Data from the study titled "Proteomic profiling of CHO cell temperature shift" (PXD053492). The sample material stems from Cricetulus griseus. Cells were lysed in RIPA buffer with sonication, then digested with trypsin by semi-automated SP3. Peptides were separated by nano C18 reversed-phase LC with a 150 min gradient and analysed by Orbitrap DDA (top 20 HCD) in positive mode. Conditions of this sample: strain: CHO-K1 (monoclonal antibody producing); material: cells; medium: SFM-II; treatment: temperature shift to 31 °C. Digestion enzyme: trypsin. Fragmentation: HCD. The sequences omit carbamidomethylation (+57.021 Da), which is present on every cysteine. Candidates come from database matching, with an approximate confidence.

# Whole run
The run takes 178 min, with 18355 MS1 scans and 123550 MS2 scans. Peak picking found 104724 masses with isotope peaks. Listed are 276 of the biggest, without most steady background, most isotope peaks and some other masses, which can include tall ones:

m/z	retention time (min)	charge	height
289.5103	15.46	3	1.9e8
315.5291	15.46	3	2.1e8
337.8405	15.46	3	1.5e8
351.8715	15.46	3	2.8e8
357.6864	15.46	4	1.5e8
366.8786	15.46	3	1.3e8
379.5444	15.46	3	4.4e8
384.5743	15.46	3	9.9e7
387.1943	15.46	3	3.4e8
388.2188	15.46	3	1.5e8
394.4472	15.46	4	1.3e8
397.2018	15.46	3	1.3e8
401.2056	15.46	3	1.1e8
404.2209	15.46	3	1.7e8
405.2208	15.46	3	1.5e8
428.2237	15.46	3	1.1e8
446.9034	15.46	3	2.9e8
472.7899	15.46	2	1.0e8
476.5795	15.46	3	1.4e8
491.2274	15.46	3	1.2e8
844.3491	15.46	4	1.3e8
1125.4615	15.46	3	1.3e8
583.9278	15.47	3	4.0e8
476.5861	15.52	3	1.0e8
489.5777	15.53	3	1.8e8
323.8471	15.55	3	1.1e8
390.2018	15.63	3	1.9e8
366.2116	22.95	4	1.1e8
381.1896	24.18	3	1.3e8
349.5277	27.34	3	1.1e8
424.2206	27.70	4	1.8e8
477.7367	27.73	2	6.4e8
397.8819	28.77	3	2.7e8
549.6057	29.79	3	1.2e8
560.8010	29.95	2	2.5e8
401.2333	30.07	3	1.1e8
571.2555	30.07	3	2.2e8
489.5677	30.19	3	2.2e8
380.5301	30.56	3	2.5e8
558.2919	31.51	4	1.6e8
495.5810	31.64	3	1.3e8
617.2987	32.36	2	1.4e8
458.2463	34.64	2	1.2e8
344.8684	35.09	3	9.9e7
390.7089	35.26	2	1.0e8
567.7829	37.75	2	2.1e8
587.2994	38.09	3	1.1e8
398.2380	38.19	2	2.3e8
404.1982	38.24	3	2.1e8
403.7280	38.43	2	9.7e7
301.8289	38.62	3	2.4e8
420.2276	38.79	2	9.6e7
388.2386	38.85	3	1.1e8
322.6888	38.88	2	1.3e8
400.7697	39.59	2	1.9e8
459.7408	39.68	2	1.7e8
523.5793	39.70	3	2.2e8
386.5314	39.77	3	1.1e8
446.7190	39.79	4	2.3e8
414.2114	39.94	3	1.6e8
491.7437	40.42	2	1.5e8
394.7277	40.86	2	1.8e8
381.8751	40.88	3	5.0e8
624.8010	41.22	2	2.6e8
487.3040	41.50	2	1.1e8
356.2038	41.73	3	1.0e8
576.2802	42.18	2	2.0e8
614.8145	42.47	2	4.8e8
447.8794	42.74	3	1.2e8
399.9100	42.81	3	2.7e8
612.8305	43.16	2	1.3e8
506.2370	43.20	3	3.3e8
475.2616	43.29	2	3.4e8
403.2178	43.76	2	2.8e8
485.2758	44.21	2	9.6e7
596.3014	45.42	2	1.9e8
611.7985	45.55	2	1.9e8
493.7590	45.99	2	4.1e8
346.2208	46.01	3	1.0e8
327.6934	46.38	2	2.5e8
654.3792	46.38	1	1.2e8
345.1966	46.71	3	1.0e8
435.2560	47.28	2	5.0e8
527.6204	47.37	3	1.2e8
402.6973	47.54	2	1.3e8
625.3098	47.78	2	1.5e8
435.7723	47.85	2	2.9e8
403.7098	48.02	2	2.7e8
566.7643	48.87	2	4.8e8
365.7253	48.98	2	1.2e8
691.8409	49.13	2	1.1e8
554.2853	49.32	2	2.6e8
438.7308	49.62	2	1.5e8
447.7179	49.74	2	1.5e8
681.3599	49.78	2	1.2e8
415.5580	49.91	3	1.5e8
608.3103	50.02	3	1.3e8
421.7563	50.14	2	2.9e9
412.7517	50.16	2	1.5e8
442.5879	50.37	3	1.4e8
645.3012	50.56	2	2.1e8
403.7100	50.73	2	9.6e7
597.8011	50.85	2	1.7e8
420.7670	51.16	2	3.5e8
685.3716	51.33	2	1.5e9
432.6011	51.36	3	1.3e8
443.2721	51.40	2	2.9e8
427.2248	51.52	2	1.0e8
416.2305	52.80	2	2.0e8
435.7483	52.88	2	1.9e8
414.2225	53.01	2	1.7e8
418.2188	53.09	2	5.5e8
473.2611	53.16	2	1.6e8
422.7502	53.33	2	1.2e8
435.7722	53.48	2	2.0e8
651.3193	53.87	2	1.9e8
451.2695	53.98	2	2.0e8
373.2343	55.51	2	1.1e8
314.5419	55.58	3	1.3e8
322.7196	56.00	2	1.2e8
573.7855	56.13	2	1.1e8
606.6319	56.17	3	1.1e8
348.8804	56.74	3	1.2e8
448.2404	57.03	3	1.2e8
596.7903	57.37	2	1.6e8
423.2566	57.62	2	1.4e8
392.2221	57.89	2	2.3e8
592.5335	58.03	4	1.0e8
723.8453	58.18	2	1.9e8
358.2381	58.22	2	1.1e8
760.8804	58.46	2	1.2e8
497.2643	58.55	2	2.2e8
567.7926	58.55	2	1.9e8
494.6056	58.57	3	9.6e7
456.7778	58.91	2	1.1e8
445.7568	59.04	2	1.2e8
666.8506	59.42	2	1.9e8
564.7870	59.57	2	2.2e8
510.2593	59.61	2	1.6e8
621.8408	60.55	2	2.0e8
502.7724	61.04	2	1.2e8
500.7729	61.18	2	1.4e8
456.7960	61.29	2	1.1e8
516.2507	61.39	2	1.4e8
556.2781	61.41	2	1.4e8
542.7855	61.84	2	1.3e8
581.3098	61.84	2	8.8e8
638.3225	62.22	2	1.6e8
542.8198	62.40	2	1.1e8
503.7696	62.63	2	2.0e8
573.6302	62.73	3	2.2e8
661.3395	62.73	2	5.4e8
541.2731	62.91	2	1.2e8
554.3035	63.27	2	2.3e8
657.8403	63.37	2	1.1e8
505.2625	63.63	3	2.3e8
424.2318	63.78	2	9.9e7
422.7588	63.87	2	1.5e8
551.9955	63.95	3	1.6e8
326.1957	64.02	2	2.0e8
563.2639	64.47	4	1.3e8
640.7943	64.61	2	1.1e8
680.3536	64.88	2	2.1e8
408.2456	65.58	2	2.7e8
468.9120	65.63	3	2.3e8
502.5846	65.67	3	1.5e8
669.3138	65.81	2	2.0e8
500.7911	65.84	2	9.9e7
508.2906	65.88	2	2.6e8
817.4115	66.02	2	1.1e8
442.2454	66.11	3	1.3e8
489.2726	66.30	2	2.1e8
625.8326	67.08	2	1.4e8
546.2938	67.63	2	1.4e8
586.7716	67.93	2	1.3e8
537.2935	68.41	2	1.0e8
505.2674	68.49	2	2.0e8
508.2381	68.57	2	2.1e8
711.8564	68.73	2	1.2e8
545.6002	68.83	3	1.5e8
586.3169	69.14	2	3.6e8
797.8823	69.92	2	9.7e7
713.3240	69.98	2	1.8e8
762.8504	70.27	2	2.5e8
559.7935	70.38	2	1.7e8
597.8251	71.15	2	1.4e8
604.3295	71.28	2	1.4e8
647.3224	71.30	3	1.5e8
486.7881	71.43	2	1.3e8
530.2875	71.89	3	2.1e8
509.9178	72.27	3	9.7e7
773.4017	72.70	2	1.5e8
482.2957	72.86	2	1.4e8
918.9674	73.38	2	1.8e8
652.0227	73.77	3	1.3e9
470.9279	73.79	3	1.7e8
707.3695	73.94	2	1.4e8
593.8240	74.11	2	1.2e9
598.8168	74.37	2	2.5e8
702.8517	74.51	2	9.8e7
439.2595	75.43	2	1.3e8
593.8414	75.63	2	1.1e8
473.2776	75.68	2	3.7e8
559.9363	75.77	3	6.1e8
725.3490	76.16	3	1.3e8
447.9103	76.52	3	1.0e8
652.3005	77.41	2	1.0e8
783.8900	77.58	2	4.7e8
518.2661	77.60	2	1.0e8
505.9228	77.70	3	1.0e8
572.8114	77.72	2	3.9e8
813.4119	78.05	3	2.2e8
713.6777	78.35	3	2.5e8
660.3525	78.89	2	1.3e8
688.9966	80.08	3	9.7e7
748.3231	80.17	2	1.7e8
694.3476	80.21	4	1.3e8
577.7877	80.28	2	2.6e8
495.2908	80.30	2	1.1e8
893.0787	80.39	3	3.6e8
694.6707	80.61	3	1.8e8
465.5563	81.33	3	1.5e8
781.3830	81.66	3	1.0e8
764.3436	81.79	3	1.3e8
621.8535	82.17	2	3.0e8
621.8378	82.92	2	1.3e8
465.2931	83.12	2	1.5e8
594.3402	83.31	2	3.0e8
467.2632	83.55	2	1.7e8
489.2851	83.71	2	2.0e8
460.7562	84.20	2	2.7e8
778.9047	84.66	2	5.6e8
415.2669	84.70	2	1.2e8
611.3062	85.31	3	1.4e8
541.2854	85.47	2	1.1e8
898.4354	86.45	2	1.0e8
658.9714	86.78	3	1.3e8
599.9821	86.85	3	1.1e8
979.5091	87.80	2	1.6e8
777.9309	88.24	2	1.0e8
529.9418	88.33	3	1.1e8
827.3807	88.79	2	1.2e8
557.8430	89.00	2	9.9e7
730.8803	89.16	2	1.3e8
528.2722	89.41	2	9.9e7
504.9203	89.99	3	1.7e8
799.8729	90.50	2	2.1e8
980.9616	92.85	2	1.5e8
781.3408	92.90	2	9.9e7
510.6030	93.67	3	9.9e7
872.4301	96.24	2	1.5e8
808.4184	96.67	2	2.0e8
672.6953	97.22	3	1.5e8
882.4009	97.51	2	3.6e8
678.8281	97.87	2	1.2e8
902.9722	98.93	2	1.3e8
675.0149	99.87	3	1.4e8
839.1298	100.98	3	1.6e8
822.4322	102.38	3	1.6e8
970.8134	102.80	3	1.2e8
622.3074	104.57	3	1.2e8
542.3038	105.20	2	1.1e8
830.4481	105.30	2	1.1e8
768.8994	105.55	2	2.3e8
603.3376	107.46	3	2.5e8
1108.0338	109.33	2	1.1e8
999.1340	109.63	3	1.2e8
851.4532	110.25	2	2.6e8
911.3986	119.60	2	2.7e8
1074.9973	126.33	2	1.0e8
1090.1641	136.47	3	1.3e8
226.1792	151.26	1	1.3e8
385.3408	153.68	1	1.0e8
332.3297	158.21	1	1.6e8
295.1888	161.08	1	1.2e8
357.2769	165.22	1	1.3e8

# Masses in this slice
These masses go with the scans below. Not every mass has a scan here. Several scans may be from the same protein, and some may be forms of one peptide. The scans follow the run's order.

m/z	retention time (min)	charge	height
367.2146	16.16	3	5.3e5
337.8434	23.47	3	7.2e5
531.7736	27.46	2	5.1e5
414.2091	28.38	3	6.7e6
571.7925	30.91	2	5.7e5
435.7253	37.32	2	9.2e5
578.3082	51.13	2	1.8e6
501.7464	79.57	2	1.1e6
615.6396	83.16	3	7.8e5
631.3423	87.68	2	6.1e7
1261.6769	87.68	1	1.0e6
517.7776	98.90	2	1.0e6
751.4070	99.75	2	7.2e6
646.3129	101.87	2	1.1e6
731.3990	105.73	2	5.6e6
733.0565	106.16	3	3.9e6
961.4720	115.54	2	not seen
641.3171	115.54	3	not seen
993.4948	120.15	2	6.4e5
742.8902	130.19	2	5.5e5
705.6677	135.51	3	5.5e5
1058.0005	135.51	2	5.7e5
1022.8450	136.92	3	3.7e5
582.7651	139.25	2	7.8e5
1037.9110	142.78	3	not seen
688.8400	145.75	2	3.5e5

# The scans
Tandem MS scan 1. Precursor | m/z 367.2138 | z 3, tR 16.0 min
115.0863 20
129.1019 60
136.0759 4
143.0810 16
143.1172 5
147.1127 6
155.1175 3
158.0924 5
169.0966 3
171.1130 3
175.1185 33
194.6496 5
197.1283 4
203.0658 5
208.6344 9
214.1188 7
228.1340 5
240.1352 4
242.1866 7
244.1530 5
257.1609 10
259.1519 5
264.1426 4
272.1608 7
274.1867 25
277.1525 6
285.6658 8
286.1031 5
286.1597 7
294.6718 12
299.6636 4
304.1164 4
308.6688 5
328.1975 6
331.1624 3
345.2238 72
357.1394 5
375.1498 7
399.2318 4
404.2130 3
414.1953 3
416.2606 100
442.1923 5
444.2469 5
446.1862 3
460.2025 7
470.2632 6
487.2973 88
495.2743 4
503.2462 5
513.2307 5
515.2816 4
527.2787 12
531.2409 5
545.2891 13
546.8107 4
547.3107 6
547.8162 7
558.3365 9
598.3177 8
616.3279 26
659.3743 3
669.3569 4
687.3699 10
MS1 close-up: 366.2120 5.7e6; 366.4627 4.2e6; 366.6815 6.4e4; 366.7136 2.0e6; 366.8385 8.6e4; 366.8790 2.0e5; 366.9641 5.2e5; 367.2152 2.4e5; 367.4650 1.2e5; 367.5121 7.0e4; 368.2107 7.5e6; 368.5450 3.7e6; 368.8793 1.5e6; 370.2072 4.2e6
Potential peptides:
#1 KAQREQAIR: doubtful
Protein: Large ribosomal subunit protein eL24 (Rpl24, A0A8C2M7D0), if the peptide is right
Labelled peaks: 175.1185 y1 | 487.2973 y4 | 244.1530 y4^2 | 328.1975 b3 | 158.0924 y1-NH3
Probably mixed in: LKSDTAAAAVR, 3+, precursor 368.21. Ions: 242.1866 b2 | 274.1867 y2 | 345.2238 y3 | 416.2606 y4 | 444.2469 b4 | 545.2891 b5 | 558.3365 y6 | 616.3279 b6 | 687.3699 b7

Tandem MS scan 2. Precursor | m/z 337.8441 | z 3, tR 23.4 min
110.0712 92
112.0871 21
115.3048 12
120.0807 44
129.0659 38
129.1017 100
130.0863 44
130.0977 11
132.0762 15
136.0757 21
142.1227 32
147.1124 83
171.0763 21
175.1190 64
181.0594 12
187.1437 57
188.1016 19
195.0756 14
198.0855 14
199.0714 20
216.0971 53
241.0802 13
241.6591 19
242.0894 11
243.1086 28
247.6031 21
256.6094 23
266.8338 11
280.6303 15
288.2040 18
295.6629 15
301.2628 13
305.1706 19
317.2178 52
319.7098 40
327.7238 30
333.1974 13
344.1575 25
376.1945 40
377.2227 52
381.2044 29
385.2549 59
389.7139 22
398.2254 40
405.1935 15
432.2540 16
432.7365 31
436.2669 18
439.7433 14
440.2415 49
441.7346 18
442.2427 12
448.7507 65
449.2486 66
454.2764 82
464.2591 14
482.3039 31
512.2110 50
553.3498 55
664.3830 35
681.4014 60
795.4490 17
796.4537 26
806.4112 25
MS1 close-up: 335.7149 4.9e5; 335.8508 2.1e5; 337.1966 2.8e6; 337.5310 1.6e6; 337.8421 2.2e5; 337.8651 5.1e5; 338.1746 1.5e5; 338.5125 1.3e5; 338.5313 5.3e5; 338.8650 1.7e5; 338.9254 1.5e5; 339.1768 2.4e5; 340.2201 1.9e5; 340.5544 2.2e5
Potential peptides:
#1 EEDRPPLR: confident
Protein: Coatomer subunit beta (Copb1, A0A8C2MCC1)
Labelled peaks: 175.1190 y1 | 288.2040 y2 | 385.2549 y3 | 482.3039 y4 | 241.6591 y4^2 | 319.7098 y5^2 | 377.2227 y6^2 | 441.7346 y7^2 | 432.7365 y7-H2O^2 | 241.0802 b2-H2O | 512.2110 b4-H2O | 256.6094 b4-H2O^2 | 112.0871 immonium R-NH3
Probably mixed in: ITNQVHGLK, 3+, precursor 337.20. Ions: 147.1124 y1 | 317.2178 y3 | 454.2764 y4 | 553.3498 y5 | 681.4014 y6 | 795.4490 y7

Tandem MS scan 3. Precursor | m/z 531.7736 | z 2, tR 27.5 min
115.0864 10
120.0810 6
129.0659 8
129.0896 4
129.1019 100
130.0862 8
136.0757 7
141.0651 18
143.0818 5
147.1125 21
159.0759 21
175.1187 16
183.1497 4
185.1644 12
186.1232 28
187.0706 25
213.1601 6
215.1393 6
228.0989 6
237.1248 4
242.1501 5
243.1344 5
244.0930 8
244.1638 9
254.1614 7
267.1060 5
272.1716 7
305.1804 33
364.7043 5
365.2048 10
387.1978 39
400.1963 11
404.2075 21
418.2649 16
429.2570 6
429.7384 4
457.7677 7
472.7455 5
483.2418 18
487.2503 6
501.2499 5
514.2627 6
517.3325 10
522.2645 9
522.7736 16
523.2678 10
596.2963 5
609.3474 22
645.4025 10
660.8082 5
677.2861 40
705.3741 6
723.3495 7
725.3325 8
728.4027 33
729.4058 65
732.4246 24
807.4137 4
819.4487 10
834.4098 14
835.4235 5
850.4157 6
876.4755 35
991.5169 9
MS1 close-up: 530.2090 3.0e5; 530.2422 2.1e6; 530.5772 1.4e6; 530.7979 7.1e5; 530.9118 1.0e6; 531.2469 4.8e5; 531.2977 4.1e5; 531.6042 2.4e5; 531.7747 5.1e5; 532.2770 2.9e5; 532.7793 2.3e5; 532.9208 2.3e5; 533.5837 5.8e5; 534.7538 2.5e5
Potential peptides:
#1 ADGSSQVIGTK: confident
Protein: Dihydrolipoyl dehydrogenase, mitochondrial (DLD, Q8CIZ7)
Labelled peaks: 147.1125 y1 | 305.1804 y3 | 418.2649 y4 | 517.3325 y5 | 732.4246 y7 | 819.4487 y8 | 876.4755 y9 | 187.0706 b2 | 244.0930 b3 | 129.1019 y1-H2O | 130.0862 y1-NH3 | 429.7384 y9-H2O^2 | 487.2503 y10-H2O^2 | 159.0759 a2 | 522.7736 parent-H2O^2 | 523.2678 parent-NH3^2

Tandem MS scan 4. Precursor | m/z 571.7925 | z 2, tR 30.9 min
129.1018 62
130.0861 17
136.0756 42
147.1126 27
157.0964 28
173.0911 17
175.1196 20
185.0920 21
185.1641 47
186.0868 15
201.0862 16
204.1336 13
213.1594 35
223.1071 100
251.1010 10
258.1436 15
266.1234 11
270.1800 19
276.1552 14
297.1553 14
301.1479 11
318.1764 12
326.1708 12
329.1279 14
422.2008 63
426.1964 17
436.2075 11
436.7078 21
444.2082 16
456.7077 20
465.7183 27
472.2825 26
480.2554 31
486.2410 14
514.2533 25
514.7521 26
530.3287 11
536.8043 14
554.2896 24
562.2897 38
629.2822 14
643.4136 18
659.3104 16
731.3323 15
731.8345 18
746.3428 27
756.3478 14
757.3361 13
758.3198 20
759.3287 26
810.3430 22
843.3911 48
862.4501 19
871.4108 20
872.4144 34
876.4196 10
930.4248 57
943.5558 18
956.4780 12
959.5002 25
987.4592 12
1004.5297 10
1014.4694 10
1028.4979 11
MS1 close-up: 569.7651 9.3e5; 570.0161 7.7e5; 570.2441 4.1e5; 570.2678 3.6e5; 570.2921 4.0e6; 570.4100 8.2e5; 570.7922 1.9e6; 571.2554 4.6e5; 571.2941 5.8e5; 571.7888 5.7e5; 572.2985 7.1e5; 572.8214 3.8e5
Potential peptides:
#1 VLSPSGSNPER: confident
Protein: Peroxiredoxin-like 2C isoform X2 (Prxl2c, A0A9J7FS83)
Labelled peaks: 175.1196 y1 | 659.3104 y6 | 746.3428 y7 | 843.3911 y8 | 422.2008 y8^2 | 930.4248 y9 | 465.7183 y9^2 | 213.1594 b2 | 456.7077 y9-H2O^2 | 185.1641 a2

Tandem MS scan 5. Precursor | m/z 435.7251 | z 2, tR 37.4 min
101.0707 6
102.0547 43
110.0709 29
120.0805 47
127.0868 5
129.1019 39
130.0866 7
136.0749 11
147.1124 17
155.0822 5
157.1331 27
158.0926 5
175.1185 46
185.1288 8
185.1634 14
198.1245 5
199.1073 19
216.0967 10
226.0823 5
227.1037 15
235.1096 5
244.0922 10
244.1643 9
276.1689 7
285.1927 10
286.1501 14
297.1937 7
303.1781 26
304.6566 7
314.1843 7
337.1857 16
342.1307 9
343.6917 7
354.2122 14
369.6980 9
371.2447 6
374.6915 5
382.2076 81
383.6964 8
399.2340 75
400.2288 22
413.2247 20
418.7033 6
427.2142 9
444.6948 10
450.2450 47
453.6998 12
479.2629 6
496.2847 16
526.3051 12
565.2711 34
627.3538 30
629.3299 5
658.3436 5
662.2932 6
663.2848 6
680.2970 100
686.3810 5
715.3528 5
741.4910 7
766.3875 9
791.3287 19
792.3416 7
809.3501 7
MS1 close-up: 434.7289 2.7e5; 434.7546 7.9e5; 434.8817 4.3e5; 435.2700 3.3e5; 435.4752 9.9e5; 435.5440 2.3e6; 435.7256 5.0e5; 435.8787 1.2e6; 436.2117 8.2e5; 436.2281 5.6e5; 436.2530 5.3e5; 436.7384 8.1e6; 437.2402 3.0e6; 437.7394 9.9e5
Potential peptides:
#1 TNELTHR: fairly confident
Protein: DNA repair protein complementing XP-A cells homolog (Xpa, A0A8C2N254)
Labelled peaks: 175.1185 y1 | 413.2247 y3 | 526.3051 y4 | 216.0967 b2 | 158.0926 y1-NH3 | 427.2142 parent-NH3^2 | 102.0547 immonium E | 110.0709 immonium H
Probably mixed in: KGVNPEDDFQR, 3+, precursor 435.55. Ions: 285.1927 b3 | 303.1781 y2 | 399.2340 b4 | 450.2450 y3 | 496.2847 b5 | 565.2711 y4 | 680.2970 y5

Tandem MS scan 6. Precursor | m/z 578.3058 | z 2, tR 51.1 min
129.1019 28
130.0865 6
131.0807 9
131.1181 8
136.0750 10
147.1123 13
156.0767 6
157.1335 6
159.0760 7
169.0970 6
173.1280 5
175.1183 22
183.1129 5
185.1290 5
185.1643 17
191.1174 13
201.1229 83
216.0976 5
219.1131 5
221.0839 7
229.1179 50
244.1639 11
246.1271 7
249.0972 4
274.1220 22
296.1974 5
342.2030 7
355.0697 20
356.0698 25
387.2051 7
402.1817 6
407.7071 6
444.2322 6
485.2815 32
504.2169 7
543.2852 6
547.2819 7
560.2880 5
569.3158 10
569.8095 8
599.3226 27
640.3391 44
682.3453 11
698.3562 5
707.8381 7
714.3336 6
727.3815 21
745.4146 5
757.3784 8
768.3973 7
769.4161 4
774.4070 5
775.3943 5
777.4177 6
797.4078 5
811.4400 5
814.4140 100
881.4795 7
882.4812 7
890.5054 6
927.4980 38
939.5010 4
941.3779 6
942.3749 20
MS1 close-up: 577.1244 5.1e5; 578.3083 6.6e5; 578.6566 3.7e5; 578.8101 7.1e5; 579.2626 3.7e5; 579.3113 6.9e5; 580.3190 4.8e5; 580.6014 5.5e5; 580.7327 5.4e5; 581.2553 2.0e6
Potential peptides:
#1 DIISQNPNVR: confident
Protein: Katanin p60 ATPase-containing subunit A1 (KATNA1, A0A061IFF3)
Labelled peaks: 175.1183 y1 | 485.2815 y4 | 599.3226 y5 | 727.3815 y6 | 814.4140 y7 | 407.7071 y7^2 | 927.4980 y8 | 229.1179 b2 | 342.2030 b3 | 201.1229 a2 | 216.0976 internal-SQ
Probably mixed in: ICLQPPPSSR, 2+, precursor 577.80. Ions: 274.1220 b2 | 387.2051 b3 | 543.2852 y5 | 640.3391 y6 | 768.3973 y7 | 881.4795 y8

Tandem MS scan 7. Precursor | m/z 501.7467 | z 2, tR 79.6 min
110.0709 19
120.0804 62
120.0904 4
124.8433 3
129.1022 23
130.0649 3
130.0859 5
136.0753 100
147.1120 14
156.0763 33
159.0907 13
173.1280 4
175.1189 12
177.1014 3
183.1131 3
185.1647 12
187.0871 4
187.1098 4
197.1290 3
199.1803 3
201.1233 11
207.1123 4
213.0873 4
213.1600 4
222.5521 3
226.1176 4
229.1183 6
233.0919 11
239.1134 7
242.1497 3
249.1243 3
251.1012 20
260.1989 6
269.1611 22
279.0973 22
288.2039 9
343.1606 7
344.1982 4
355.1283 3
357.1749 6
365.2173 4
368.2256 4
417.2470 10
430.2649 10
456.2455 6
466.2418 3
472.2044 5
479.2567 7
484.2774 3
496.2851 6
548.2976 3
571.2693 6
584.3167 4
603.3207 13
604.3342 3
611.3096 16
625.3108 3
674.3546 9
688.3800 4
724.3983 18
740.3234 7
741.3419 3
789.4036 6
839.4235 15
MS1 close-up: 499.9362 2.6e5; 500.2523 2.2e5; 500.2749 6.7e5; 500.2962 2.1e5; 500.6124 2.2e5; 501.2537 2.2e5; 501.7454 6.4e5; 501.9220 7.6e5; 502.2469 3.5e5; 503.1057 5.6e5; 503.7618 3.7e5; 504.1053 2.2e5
Potential peptides:
#1 YDLDQVLH: confident
Protein: Inactive rhomboid protein (Rhbdf2, A0A8C2QEV3)
Labelled peaks: 156.0763 y1 | 269.1611 y2 | 368.2256 y3 | 496.2851 y4 | 611.3096 y5 | 724.3983 y6 | 839.4235 y7 | 279.0973 b2 | 479.2567 y4-NH3 | 251.1012 a2 | 185.1647 internal-VL-CO | 201.1233 internal-DL-CO | 213.1600 internal-VL | 229.1183 internal-DL | 343.1606 internal-DQV | 357.1749 internal-LDQ | 456.2455 internal-LDQV | 472.2044 internal-DLDQ | 110.0709 immonium H | 136.0753 immonium Y

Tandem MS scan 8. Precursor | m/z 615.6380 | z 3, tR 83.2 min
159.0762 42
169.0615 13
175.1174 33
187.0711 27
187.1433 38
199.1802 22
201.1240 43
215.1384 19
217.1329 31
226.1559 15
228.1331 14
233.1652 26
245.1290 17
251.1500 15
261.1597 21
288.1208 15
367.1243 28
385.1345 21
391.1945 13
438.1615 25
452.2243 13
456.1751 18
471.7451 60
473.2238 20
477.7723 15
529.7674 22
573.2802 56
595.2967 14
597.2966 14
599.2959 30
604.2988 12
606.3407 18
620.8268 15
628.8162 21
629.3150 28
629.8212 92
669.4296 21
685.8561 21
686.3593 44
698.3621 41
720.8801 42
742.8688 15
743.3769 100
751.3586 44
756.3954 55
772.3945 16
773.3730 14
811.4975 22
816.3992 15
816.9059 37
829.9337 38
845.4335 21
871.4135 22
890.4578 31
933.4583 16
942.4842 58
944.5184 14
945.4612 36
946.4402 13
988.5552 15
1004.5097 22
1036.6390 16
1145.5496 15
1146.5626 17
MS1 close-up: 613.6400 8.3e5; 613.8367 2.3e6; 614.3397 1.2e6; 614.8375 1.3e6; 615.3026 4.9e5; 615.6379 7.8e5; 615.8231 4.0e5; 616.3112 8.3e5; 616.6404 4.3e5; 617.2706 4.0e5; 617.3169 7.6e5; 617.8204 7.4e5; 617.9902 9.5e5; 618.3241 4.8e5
Potential peptides:
#1 EGDTAILSLGHGSMMAVR: confident
Protein: tRNA (adenine(58)-N(1))-methyltransferase catalytic subunit TRMT61A (Trmt61a, G3H378)
Labelled peaks: 175.1174 y1 | 751.3586 y7 | 473.2238 y9^2 | 529.7674 y10^2 | 1145.5496 y11 | 573.2802 y11^2 | 629.8212 y12^2 | 686.3593 y13^2 | 772.3945 y15^2 | 829.9337 y16^2 | 187.0711 b2 | 620.8268 y12-H2O^2 | 169.0615 b2-H2O | 385.1345 b4-H2O | 456.1751 b5-H2O | 159.0762 a2 | 288.1208 internal-DTA | 1146.5626 y11 iso1

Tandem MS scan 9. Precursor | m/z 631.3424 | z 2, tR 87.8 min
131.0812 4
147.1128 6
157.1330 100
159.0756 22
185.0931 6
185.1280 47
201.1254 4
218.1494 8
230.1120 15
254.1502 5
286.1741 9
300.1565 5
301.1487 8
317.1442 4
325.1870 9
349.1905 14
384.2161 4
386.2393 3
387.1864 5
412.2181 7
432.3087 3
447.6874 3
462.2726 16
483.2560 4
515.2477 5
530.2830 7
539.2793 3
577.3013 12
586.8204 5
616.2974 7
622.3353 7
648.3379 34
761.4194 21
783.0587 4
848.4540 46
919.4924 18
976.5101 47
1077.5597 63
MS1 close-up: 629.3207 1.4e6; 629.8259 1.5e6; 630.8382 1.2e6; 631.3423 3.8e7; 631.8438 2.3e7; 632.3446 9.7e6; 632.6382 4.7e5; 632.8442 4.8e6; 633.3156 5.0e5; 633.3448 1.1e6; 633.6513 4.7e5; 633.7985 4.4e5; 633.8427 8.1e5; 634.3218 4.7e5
Potential peptides:
#1 AITGASLADIMAK: confident
Protein: Large ribosomal subunit protein eL24 (Rpl24, A0A8C2M7D0)
Labelled peaks: 147.1128 y1 | 218.1494 y2 | 349.1905 y3 | 462.2726 y4 | 577.3013 y5 | 648.3379 y6 | 761.4194 y7 | 848.4540 y8 | 919.4924 y9 | 976.5101 y10 | 1077.5597 y11 | 539.2793 y11^2 | 185.1280 b2 | 286.1741 b3 | 201.1254 y2-NH3 | 530.2830 y11-H2O^2 | 586.8204 y12-H2O^2 | 325.1870 b4-H2O | 483.2560 b6-H2O | 157.1330 a2 | 622.3353 parent-H2O^2 | 131.0812 internal-TG-CO | 159.0756 internal-TG | 230.1120 internal-TGA | 300.1565 internal-LAD | 317.1442 internal-TGAS | 387.1864 internal-SLAD

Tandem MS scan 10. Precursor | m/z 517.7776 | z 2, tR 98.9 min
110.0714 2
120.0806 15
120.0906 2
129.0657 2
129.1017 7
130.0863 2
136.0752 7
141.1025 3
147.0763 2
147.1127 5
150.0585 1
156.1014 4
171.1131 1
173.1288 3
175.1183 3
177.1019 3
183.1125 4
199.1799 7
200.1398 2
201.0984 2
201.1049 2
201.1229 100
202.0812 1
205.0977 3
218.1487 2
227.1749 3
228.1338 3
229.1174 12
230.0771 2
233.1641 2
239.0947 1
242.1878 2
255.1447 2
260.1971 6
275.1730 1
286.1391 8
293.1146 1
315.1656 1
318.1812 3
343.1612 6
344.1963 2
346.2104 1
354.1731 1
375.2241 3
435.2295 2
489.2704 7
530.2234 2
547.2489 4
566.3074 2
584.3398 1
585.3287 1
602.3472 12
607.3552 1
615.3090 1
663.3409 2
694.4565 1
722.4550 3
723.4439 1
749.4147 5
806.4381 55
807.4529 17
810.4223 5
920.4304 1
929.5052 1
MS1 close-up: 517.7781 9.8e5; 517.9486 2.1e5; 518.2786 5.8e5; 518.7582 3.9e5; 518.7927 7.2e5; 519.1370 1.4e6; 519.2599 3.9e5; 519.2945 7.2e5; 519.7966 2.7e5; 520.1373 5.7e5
Potential peptides:
#1 DIGFLNDLK: confident
Protein: tRNA pseudouridine synthase Pus10 (Pus10, A0A061IIR2)
Labelled peaks: 147.1127 y1 | 260.1971 y2 | 375.2241 y3 | 489.2704 y4 | 602.3472 y5 | 749.4147 y6 | 806.4381 y7 | 229.1174 b2 | 286.1391 b3 | 129.1017 y1-H2O | 130.0863 y1-NH3 | 242.1878 y2-H2O | 584.3398 y5-H2O | 585.3287 y5-NH3 | 201.1229 a2 | 171.1131 internal-IG | 177.1019 internal-GF-CO | 200.1398 internal-LN-CO | 202.0812 internal-ND-CO | 205.0977 internal-GF | 228.1338 internal-LN | 230.0771 internal-ND | 318.1812 internal-IGF | 343.1612 internal-LND | 120.0806 immonium F

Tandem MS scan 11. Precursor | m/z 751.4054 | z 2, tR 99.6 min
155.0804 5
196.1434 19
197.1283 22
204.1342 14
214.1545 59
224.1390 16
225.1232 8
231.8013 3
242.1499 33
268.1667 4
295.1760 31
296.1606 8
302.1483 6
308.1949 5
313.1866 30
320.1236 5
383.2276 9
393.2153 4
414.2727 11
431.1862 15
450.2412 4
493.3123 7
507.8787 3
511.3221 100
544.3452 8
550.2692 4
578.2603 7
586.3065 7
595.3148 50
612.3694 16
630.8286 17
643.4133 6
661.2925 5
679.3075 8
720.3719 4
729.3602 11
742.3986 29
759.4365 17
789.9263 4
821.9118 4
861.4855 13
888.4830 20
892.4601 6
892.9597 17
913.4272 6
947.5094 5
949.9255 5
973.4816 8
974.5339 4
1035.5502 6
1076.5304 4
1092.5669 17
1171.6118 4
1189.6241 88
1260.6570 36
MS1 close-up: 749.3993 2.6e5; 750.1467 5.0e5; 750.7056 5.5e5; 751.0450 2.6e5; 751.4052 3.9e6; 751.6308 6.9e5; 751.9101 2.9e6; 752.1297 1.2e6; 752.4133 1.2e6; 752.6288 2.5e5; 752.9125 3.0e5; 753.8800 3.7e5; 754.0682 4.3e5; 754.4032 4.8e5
Potential peptides:
#1 QIAPGFEFTPPLGK: confident
Protein: Uncharacterized protein LOC118238197 (LOC118238197, A0A9J7K0H3)
Labelled peaks: 204.1342 y2 | 414.2727 y4 | 511.3221 y5 | 612.3694 y6 | 759.4365 y7 | 888.4830 y8 | 1035.5502 y9 | 1092.5669 y10 | 1189.6241 y11 | 595.3148 y11^2 | 1260.6570 y12 | 630.8286 y12^2 | 242.1499 b2 | 313.1866 b3 | 1171.6118 y11-H2O | 586.3065 y11-H2O^2 | 224.1390 b2-H2O | 225.1232 b2-NH3 | 295.1760 b3-H2O | 296.1606 b3-NH3 | 393.2153 b4-NH3 | 973.4816 b9-H2O | 214.1545 a2 | 742.3986 parent-H2O^2 | 155.0804 internal-PG | 268.1667 internal-PLG | 302.1483 internal-PGF | 308.1949 internal-PPL | 578.2603 internal-PGFEF | 679.3075 internal-PGFEFT

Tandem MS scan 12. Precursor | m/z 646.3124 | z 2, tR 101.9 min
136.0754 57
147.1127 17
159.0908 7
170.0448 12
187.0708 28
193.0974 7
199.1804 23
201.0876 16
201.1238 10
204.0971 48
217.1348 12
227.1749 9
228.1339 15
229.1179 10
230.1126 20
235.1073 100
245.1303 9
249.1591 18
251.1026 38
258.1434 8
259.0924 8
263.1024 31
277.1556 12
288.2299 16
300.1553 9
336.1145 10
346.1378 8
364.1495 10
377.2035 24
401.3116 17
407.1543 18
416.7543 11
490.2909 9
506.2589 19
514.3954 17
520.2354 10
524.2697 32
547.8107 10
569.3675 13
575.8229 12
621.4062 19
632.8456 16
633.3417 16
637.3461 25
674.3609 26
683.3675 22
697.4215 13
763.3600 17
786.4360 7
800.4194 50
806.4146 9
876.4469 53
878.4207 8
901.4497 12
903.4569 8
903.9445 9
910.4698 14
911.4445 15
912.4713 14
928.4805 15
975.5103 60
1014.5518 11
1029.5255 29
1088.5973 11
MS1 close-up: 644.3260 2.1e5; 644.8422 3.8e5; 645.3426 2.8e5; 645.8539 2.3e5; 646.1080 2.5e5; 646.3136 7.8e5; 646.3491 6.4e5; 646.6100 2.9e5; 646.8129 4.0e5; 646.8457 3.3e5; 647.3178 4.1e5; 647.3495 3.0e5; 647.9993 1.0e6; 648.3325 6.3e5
Potential peptides:
#1 DFTQYIFTEK: confident
Protein: H/ACA ribonucleoprotein complex non-core subunit NAF1 (Naf1, A0A9J7EX58)
Labelled peaks: 147.1127 y1 | 377.2035 y3 | 524.2697 y4 | 800.4194 y6 | 928.4805 y7 | 1029.5255 y8 | 263.1024 b2 | 364.1495 b3 | 258.1434 y2-H2O | 506.2589 y4-H2O | 910.4698 y7-H2O | 911.4445 y7-NH3 | 346.1378 b3-H2O | 235.1073 a2 | 136.0754 immonium Y

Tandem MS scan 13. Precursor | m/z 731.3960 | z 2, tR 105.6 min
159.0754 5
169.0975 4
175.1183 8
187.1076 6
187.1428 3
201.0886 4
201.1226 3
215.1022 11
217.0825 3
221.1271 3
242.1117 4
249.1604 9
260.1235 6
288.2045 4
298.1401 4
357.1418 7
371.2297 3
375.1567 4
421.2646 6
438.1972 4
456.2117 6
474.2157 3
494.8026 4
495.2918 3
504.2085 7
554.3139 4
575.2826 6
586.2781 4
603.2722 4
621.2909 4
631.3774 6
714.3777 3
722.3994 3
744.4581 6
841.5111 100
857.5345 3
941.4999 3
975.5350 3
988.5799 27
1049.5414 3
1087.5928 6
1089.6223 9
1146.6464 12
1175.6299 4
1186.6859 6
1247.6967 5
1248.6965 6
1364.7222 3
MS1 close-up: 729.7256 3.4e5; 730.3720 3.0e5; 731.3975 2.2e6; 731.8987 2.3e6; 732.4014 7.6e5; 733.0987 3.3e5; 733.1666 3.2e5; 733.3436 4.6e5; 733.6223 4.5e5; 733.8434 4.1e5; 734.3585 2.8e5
Potential peptides:
#1 VDTGTFPITEIIR: confident
Protein: Uncharacterized protein LOC118238197 (LOC118238197, A0A9J7K0H3)
Labelled peaks: 175.1183 y1 | 288.2045 y2 | 631.3774 y5 | 744.4581 y6 | 841.5111 y7 | 421.2646 y7^2 | 988.5799 y8 | 1089.6223 y9 | 1146.6464 y10 | 1247.6967 y11 | 215.1022 b2 | 474.2157 b5 | 621.2909 b6 | 298.1401 b3-H2O | 456.2117 b5-H2O | 603.2722 b6-H2O | 187.1076 a2 | 722.3994 parent-H2O^2 | 159.0754 internal-TG | 217.0825 internal-DT | 242.1117 internal-TGT-H2O | 260.1235 internal-TGT | 554.3139 internal-PITEI | 1248.6965 y11 iso1

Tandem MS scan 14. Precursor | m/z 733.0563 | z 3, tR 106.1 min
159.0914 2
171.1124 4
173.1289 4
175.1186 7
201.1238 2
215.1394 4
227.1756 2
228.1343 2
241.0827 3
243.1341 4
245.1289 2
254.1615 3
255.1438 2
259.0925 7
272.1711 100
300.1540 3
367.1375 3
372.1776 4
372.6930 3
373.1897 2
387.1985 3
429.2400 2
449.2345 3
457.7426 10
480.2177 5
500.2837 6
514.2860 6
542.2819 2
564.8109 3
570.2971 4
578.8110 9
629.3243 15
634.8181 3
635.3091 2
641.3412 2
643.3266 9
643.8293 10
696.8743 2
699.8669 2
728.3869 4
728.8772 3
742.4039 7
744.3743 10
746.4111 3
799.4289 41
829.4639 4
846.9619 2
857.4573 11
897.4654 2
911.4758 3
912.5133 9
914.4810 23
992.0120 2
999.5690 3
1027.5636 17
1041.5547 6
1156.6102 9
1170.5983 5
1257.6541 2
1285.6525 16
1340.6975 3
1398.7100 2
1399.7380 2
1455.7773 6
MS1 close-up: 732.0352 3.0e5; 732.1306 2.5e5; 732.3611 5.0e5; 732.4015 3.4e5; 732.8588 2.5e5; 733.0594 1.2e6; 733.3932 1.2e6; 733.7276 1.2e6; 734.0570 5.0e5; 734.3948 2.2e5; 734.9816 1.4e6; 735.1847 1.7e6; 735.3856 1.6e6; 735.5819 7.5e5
Potential peptides:
#1 RPFTQNLGLEELGIELDPR: confident
Protein: Dihydrolipoyl dehydrogenase, mitochondrial (DLD, Q8CIZ7)
Labelled peaks: 175.1186 y1 | 272.1711 y2 | 387.1985 y3 | 500.2837 y4 | 629.3243 y5 | 742.4039 y6 | 799.4289 y7 | 912.5133 y8 | 1041.5547 y9 | 1170.5983 y10 | 1340.6975 y12 | 254.1615 b2 | 744.3743 b6 | 372.6930 b6^2 | 857.4573 b7 | 429.2400 b7^2 | 914.4810 b8 | 457.7426 b8^2 | 1027.5636 b9 | 514.2860 b9^2 | 1156.6102 b10 | 578.8110 b10^2 | 1285.6525 b11 | 643.3266 b11^2 | 1398.7100 b12 | 699.8669 b12^2 | 1455.7773 b13 | 728.3869 b13^2 | 255.1438 y2-NH3 | 897.4654 b8-NH3 | 449.2345 b8-NH3^2 | 570.2971 b10-NH3^2 | 634.8181 b11-NH3^2 | 829.4639 a7 | 999.5690 a9 | 1257.6541 a11 | 171.1124 internal-LG | 215.1394 internal-LE-CO | 228.1343 internal-NL | 241.0827 internal-EE-H2O | 243.1341 internal-LE | 245.1289 internal-PF | 259.0925 internal-EE | 300.1540 internal-GLE | 372.1776 internal-LEE | 643.8293 b11^2 iso1

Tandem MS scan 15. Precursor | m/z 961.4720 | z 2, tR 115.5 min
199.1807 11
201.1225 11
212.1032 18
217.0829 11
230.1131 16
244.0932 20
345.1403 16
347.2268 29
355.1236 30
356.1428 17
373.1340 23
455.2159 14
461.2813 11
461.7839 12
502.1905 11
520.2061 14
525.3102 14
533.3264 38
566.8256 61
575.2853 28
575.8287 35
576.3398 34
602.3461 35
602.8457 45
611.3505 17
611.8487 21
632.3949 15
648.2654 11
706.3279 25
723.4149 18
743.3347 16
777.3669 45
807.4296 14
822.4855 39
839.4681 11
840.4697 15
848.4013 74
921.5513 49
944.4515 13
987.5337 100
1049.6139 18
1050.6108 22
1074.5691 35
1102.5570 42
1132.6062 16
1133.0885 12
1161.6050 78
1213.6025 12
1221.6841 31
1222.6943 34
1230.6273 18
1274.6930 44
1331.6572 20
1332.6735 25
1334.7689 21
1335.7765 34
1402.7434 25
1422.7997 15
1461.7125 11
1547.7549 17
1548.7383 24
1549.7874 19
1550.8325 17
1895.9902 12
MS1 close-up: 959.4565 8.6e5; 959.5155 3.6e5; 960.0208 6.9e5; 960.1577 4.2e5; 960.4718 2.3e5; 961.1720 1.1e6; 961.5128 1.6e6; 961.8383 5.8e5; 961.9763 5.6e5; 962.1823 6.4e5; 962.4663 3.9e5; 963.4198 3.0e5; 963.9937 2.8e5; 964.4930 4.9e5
Potential peptides:
#1 EDQFQLSLLAAMGNTQR: confident
Protein: Coatomer subunit beta (Copb1, A0A8C2MCC1)
Labelled peaks: 575.2853 y5 | 706.3279 y6 | 777.3669 y7 | 848.4013 y8 | 1074.5691 y10 | 1161.6050 y11 | 1274.6930 y12 | 1402.7434 y13 | 1549.7874 y14 | 373.1340 b3 | 520.2061 b4 | 648.2654 b5 | 355.1236 b3-H2O | 502.1905 b4-H2O | 743.3347 b6-H2O | 217.0829 a2 | 345.1403 a3
Probably mixed in: RPLIDQVVQTALSETQDPEEVSVTVK, 3+, precursor 961.18. Ions: 347.2268 y3 | 533.3264 y5 | 632.3949 y6 | 723.4149 b6 | 822.4855 b7 | 921.5513 b8 | 987.5337 y9 | 1049.6139 b9 | 1102.5570 y10 | 1221.6841 b11 | 1331.6572 y12 | 1334.7689 b12

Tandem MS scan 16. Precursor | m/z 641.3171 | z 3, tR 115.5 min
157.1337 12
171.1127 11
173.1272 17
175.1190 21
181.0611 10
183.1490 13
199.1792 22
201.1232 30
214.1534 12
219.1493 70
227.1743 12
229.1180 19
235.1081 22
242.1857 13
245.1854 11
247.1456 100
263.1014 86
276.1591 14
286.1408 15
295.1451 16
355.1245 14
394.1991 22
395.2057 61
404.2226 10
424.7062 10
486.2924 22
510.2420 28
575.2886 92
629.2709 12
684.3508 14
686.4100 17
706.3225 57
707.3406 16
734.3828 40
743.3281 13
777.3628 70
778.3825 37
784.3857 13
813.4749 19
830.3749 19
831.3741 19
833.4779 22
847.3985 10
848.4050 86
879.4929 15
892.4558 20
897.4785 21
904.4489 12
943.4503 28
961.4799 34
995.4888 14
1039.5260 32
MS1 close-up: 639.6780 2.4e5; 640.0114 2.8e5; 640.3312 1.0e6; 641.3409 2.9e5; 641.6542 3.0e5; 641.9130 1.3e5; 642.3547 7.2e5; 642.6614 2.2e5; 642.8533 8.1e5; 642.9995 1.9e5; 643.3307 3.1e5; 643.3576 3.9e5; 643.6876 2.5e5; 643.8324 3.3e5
Same neutral mass as scan 15, at another charge and at about the same time. Shared peaks include that scan's y5, y6, y7 and y8.
Potential peptides:
#1 EDQFQLSLLAAMGNTQR: fairly confident
Protein: Coatomer subunit beta (Copb1, A0A8C2MCC1)
Labelled peaks: 175.1190 y1 | 404.2226 y3 | 575.2886 y5 | 706.3225 y6 | 777.3628 y7 | 848.4050 y8 | 424.7062 y8^2 | 961.4799 b8 | 831.3741 y8-NH3 | 355.1245 b3-H2O | 743.3281 b6-H2O | 830.3749 b7-H2O | 943.4503 b8-H2O

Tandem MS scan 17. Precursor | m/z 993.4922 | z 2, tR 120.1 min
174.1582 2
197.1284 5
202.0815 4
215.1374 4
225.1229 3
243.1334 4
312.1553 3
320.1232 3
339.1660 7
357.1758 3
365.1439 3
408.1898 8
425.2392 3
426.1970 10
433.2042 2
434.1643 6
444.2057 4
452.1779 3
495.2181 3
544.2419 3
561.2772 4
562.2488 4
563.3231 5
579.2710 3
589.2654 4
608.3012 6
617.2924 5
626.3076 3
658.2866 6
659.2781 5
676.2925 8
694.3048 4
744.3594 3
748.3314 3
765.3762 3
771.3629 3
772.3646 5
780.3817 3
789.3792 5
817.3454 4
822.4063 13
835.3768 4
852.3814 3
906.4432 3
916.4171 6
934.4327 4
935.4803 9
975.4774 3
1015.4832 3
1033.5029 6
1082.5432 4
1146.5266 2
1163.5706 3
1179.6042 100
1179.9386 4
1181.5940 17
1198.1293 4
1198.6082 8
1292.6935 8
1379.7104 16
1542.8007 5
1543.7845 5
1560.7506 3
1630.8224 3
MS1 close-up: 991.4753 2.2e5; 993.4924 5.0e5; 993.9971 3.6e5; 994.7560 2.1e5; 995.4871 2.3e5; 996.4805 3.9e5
Potential peptides:
#1 ELNSYSIPFLGSDMSVVK: confident
Protein: Saccharopine dehydrogenase-like oxidoreductase (Sccpdh, A0A3L7HIG1)
Labelled peaks: 563.3231 y5 | 765.3762 y7 | 822.4063 y8 | 935.4803 y9 | 1082.5432 y10 | 1179.6042 y11 | 1292.6935 y12 | 1379.7104 y13 | 1542.8007 y14 | 243.1334 b2 | 357.1758 b3 | 444.2057 b4 | 694.3048 b6 | 225.1229 b2-H2O | 339.1660 b3-H2O | 426.1970 b4-H2O | 589.2654 b5-H2O | 676.2925 b6-H2O | 789.3792 b7-H2O | 1033.5029 b9-H2O | 215.1374 a2 | 202.0815 internal-NS | 365.1439 internal-NSY | 452.1779 internal-NSYS | 617.2924 internal-PFLGSD

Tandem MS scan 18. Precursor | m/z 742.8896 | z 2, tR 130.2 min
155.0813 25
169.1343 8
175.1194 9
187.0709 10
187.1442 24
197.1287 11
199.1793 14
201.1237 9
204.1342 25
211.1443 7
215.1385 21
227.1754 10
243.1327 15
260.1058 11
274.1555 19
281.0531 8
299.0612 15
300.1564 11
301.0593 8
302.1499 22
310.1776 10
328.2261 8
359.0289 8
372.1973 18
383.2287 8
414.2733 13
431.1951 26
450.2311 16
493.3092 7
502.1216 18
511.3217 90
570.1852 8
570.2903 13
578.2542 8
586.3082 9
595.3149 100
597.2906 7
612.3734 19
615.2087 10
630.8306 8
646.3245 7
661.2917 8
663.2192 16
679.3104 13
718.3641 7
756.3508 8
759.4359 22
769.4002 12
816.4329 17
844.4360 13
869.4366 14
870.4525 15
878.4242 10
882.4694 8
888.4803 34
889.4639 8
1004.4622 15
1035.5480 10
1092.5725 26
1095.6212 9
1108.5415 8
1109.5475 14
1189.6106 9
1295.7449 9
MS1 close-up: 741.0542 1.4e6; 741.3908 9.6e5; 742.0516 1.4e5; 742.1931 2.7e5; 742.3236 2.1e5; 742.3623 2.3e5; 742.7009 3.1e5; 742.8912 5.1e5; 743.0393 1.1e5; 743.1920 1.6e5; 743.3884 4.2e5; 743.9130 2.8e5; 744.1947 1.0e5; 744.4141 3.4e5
Relative to scan 11, the neutral mass is about 17.03 Da lighter. Shared peaks include scan 11's y6, y7, y8, y9, y10, y11, y11^2 and y12^2.
Potential peptides:
#1 [Gln->pyro-Glu]-QIAPGFEFTPPLGK: confident
Protein: Uncharacterized protein LOC118238197 (LOC118238197, A0A9J7K0H3)
Labelled peaks: 204.1342 y2 | 414.2733 y4 | 511.3217 y5 | 612.3734 y6 | 759.4359 y7 | 888.4803 y8 | 1035.5480 y9 | 1092.5725 y10 | 1189.6106 y11 | 595.3149 y11^2 | 630.8306 y12^2 | 450.2311 b5 | 586.3082 y11-H2O^2 | 197.1287 a2 | 302.1499 internal-PGF | 679.3104 internal-PGFEFT
Probably mixed in: FPLMLDVYELCTPELQEK, 3+, precursor 742.36. Ions: 816.4329 b7 | 844.4360 y7 | 1004.4622 y8 | 1108.5415 b9

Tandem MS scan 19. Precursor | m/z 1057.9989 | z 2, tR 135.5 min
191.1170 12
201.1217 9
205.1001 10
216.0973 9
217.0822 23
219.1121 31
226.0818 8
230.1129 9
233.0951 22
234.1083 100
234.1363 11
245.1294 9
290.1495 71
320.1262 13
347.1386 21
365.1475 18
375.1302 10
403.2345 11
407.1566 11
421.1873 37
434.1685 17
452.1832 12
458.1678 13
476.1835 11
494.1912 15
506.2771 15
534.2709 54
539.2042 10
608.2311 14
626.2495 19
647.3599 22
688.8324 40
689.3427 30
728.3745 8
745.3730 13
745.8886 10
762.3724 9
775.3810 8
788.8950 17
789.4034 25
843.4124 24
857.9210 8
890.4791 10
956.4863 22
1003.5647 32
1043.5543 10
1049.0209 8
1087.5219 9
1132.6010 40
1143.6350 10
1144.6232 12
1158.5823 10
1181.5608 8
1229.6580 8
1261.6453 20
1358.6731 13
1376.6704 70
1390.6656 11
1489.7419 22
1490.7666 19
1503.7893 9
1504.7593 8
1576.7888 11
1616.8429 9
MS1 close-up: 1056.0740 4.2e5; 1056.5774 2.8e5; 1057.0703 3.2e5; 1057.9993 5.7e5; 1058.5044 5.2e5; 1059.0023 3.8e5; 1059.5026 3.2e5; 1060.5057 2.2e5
Potential peptides:
#1 AFAMIIDKLEEDISSSMTN: confident
Protein: Poly(RC)-binding protein 2 (I79_014816, G3HV39)
Labelled peaks: 234.1083 y2 | 365.1475 y3 | 452.1832 y4 | 539.2042 y5 | 626.2495 y6 | 219.1121 b2 | 290.1495 b3 | 421.1873 b4 | 534.2709 b5 | 647.3599 b6 | 762.3724 b7 | 890.4791 b8 | 1003.5647 b9 | 1132.6010 b10 | 1261.6453 b11 | 1376.6704 b12 | 688.8324 b12^2 | 1489.7419 b13 | 745.3730 b13^2 | 1576.7888 b14 | 788.8950 b14^2 | 216.0973 y2-H2O | 217.0822 y2-NH3 | 347.1386 y3-H2O | 434.1685 y4-H2O | 608.2311 y6-H2O | 1358.6731 b12-H2O | 191.1170 a2 | 506.2771 a5 | 201.1217 internal-IS | 205.1001 internal-MT-CO | 233.0951 internal-MT | 245.1294 internal-MI | 320.1262 internal-SMT | 407.1566 internal-SSMT | 789.4034 b14^2 iso1

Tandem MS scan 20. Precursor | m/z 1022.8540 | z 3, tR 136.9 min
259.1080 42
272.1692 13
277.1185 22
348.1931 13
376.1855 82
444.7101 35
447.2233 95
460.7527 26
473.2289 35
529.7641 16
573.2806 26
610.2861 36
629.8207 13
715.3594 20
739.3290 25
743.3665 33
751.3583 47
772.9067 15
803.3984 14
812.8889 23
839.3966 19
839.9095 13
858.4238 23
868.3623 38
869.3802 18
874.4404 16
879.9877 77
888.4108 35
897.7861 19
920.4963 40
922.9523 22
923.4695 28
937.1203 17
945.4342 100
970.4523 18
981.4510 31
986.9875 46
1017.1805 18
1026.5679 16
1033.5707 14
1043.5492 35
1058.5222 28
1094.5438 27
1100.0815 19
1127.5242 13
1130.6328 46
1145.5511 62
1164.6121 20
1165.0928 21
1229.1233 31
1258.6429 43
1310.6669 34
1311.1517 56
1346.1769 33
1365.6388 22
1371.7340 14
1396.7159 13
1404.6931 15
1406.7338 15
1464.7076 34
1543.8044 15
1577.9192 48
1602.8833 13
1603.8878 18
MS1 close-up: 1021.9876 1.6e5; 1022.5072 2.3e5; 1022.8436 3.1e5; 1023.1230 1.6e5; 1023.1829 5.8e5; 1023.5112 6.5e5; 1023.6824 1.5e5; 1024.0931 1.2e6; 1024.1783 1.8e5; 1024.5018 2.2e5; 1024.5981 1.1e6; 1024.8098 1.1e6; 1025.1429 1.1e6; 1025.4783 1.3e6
Against scan 8, the neutral mass is about 1221.65 Da heavier. Shared peaks include scan 8's y7, y9^2, y10^2, y11, y11^2 and y12^2.
Potential peptides:
#1 [Acetyl]-SFVAYEELIKEGDTAILSLGHGSMMAVR: fairly confident
Protein: tRNA (adenine(58)-N(1))-methyltransferase catalytic subunit TRMT61A (Trmt61a, G3H378)
Labelled peaks: 751.3583 y7 | 888.4108 y8 | 444.7101 y8^2 | 945.4342 y9 | 473.2289 y9^2 | 1058.5222 y10 | 529.7641 y10^2 | 1145.5511 y11 | 573.2806 y11^2 | 1258.6429 y12 | 629.8207 y12^2 | 1371.7340 y13 | 1543.8044 y15 | 858.4238 y17^2 | 922.9523 y18^2 | 986.9875 y19^2 | 1043.5492 y20^2 | 1100.0815 y21^2 | 1164.6121 y22^2 | 1229.1233 y23^2 | 1310.6669 y24^2 | 1346.1769 y25^2 | 897.7861 y25^3 | 277.1185 b2 | 376.1855 b3 | 447.2233 b4 | 610.2861 b5 | 739.3290 b6 | 868.3623 b7 | 981.4510 b8 | 1094.5438 b9 | 812.8889 b14^2 | 259.1080 b2-H2O | 839.3966 b15-H2O^2 | 348.1931 a3 | 1017.1805 parent-NH3^3

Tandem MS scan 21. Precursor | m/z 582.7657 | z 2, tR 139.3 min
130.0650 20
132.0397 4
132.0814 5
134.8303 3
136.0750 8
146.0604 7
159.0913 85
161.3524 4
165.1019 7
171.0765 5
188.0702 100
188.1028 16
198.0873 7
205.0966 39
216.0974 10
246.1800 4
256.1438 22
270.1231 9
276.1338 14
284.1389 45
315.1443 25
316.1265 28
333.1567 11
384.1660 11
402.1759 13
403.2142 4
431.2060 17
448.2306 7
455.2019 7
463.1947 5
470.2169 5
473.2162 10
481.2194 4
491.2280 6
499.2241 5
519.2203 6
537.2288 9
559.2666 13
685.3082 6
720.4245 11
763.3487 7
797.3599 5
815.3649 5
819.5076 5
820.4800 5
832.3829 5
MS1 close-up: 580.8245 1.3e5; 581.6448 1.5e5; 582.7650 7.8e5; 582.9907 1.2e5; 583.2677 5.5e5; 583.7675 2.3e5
Potential peptides:
#1 NTWPWFQW: confident
Protein: Uncharacterized protein LOC118238197 (LOC118238197, A0A9J7K0H3)
Labelled peaks: 205.0966 y1 | 333.1567 y2 | 763.3487 y5 | 216.0974 b2 | 402.1759 b3 | 499.2241 b4 | 685.3082 b5 | 832.3829 b6 | 315.1443 y2-H2O | 316.1265 y2-NH3 | 463.1947 y3-NH3 | 198.0873 b2-H2O | 384.1660 b3-H2O | 481.2194 b4-H2O | 815.3649 b6-NH3 | 188.1028 a2 | 431.2060 internal-PWF | 470.2169 internal-WPW | 559.2666 internal-PWFQ | 159.0913 immonium W

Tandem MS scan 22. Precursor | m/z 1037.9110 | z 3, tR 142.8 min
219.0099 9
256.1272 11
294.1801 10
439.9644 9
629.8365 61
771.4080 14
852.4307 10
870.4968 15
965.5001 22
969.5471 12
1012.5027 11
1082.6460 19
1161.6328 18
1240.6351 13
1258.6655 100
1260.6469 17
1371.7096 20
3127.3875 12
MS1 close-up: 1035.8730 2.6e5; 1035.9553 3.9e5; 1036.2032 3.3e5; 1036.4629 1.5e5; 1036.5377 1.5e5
Potential peptides:
#1 VSSIIEQLVIIESLTNIPPVNEDTVIFK selected as M+1: fairly confident
Protein: H/ACA ribonucleoprotein complex non-core subunit NAF1 (Naf1, A0A9J7EX58)
Labelled peaks: 294.1801 y2 | 965.5001 y8 | 1161.6328 y10 | 1258.6655 y11 | 629.8365 y11^2 | 870.4968 b8 | 969.5471 b9 | 1082.6460 b10 | 1240.6351 y11-H2O | 256.1272 b3-H2O

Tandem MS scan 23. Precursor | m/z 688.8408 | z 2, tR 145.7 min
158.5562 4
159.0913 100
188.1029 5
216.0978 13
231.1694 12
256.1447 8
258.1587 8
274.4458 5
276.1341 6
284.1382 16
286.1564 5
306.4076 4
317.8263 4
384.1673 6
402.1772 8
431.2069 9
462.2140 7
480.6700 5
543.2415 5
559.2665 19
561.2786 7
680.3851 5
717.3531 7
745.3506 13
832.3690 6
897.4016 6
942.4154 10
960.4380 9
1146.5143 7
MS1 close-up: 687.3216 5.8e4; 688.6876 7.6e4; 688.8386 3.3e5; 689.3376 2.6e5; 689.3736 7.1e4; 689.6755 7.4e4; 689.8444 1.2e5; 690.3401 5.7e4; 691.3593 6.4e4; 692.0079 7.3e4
Against scan 21, this peptide measures about 212.15 Da heavier. Shared peaks include that scan's b2, b3 and b6.
Potential peptides:
#1 NTWPWFQWVL: confident
Protein: Uncharacterized protein LOC118238197 (LOC118238197, A0A9J7K0H3)
Labelled peaks: 231.1694 y2 | 216.0978 b2 | 402.1772 b3 | 832.3690 b6 | 960.4380 b7 | 1146.5143 b8 | 384.1673 b3-H2O | 942.4154 b7-H2O | 188.1029 a2 | 256.1447 internal-WP-CO | 258.1587 internal-WV-CO | 276.1341 internal-FQ | 284.1382 internal-WP | 286.1564 internal-WV | 431.2069 internal-PWF | 462.2140 internal-WFQ | 559.2665 internal-PWFQ | 561.2786 internal-FQWV | 159.0913 immonium W

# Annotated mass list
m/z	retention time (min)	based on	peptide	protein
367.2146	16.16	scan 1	KAQREQAIR (only a guess)	Rpl24, if the peptide is right
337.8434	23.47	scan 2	EEDRPPLR	Copb1
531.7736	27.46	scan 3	ADGSSQVIGTK	DLD
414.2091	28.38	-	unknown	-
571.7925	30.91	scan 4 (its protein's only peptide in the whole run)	VLSPSGSNPER	Prxl2c (rests on one peptide)
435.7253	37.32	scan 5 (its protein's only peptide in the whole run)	TNELTHR	Xpa (rests on one peptide)
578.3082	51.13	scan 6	DIISQNPNVR	KATNA1
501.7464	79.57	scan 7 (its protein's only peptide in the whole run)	YDLDQVLH	Rhbdf2 (rests on one peptide)
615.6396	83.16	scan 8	EGDTAILSLGHGSMMAVR	Trmt61a
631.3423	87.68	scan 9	AITGASLADIMAK	Rpl24
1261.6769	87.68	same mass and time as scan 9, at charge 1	AITGASLADIMAK	Rpl24
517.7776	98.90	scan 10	DIGFLNDLK	Pus10
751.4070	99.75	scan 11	QIAPGFEFTPPLGK	Uncharacterized protein LOC118238197 (A0A9J7K0H3)
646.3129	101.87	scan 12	DFTQYIFTEK	Naf1
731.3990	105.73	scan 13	VDTGTFPITEIIR	Uncharacterized protein LOC118238197 (A0A9J7K0H3)
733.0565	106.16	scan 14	RPFTQNLGLEELGIELDPR	DLD
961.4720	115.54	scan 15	EDQFQLSLLAAMGNTQR	Copb1
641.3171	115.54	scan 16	EDQFQLSLLAAMGNTQR	Copb1
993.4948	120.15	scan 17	ELNSYSIPFLGSDMSVVK	Sccpdh
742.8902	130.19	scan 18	[Gln->pyro-Glu]-QIAPGFEFTPPLGK	Uncharacterized protein LOC118238197 (A0A9J7K0H3)
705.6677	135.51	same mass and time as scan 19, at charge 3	AFAMIIDKLEEDISSSMTN	Poly(RC)-binding protein 2 (G3HV39)
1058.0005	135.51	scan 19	AFAMIIDKLEEDISSSMTN	Poly(RC)-binding protein 2 (G3HV39)
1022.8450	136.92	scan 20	[Acetyl]-SFVAYEELIKEGDTAILSLGHGSMMAVR	Trmt61a
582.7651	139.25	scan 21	NTWPWFQW	Uncharacterized protein LOC118238197 (A0A9J7K0H3)
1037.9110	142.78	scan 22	VSSIIEQLVIIESLTNIPPVNEDTVIFK selected as M+1	Naf1
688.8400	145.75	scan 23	NTWPWFQWVL	Uncharacterized protein LOC118238197 (A0A9J7K0H3)

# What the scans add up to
- Scans 2, 15 and 16: 2 peptides of Coatomer subunit beta (Copb1, A0A8C2MCC1). These scans cover residues 536-543 and 686-702 of its 953 residues.
- Scans 3 and 14: 2 peptides of Dihydrolipoyl dehydrogenase, mitochondrial (DLD, Q8CIZ7). These scans cover residues 167-177 and 316-334 of its 509 residues.
- Scans 8 and 20: 2 peptides of tRNA (adenine(58)-N(1))-methyltransferase catalytic subunit TRMT61A (Trmt61a, G3H378). These scans cover residues 2-29 of its 290 residues.
- Scans 11, 13, 18, 21 and 23: 4 peptides of Uncharacterized protein LOC118238197 (LOC118238197, A0A9J7K0H3). These scans cover residues 196-209, 226-235 and 349-361 of its 583 residues.
- Scans 12 and 22: 2 peptides of H/ACA ribonucleoprotein complex non-core subunit NAF1 (Naf1, A0A9J7EX58). These scans cover residues 176-203 and 253-262 of its 465 residues.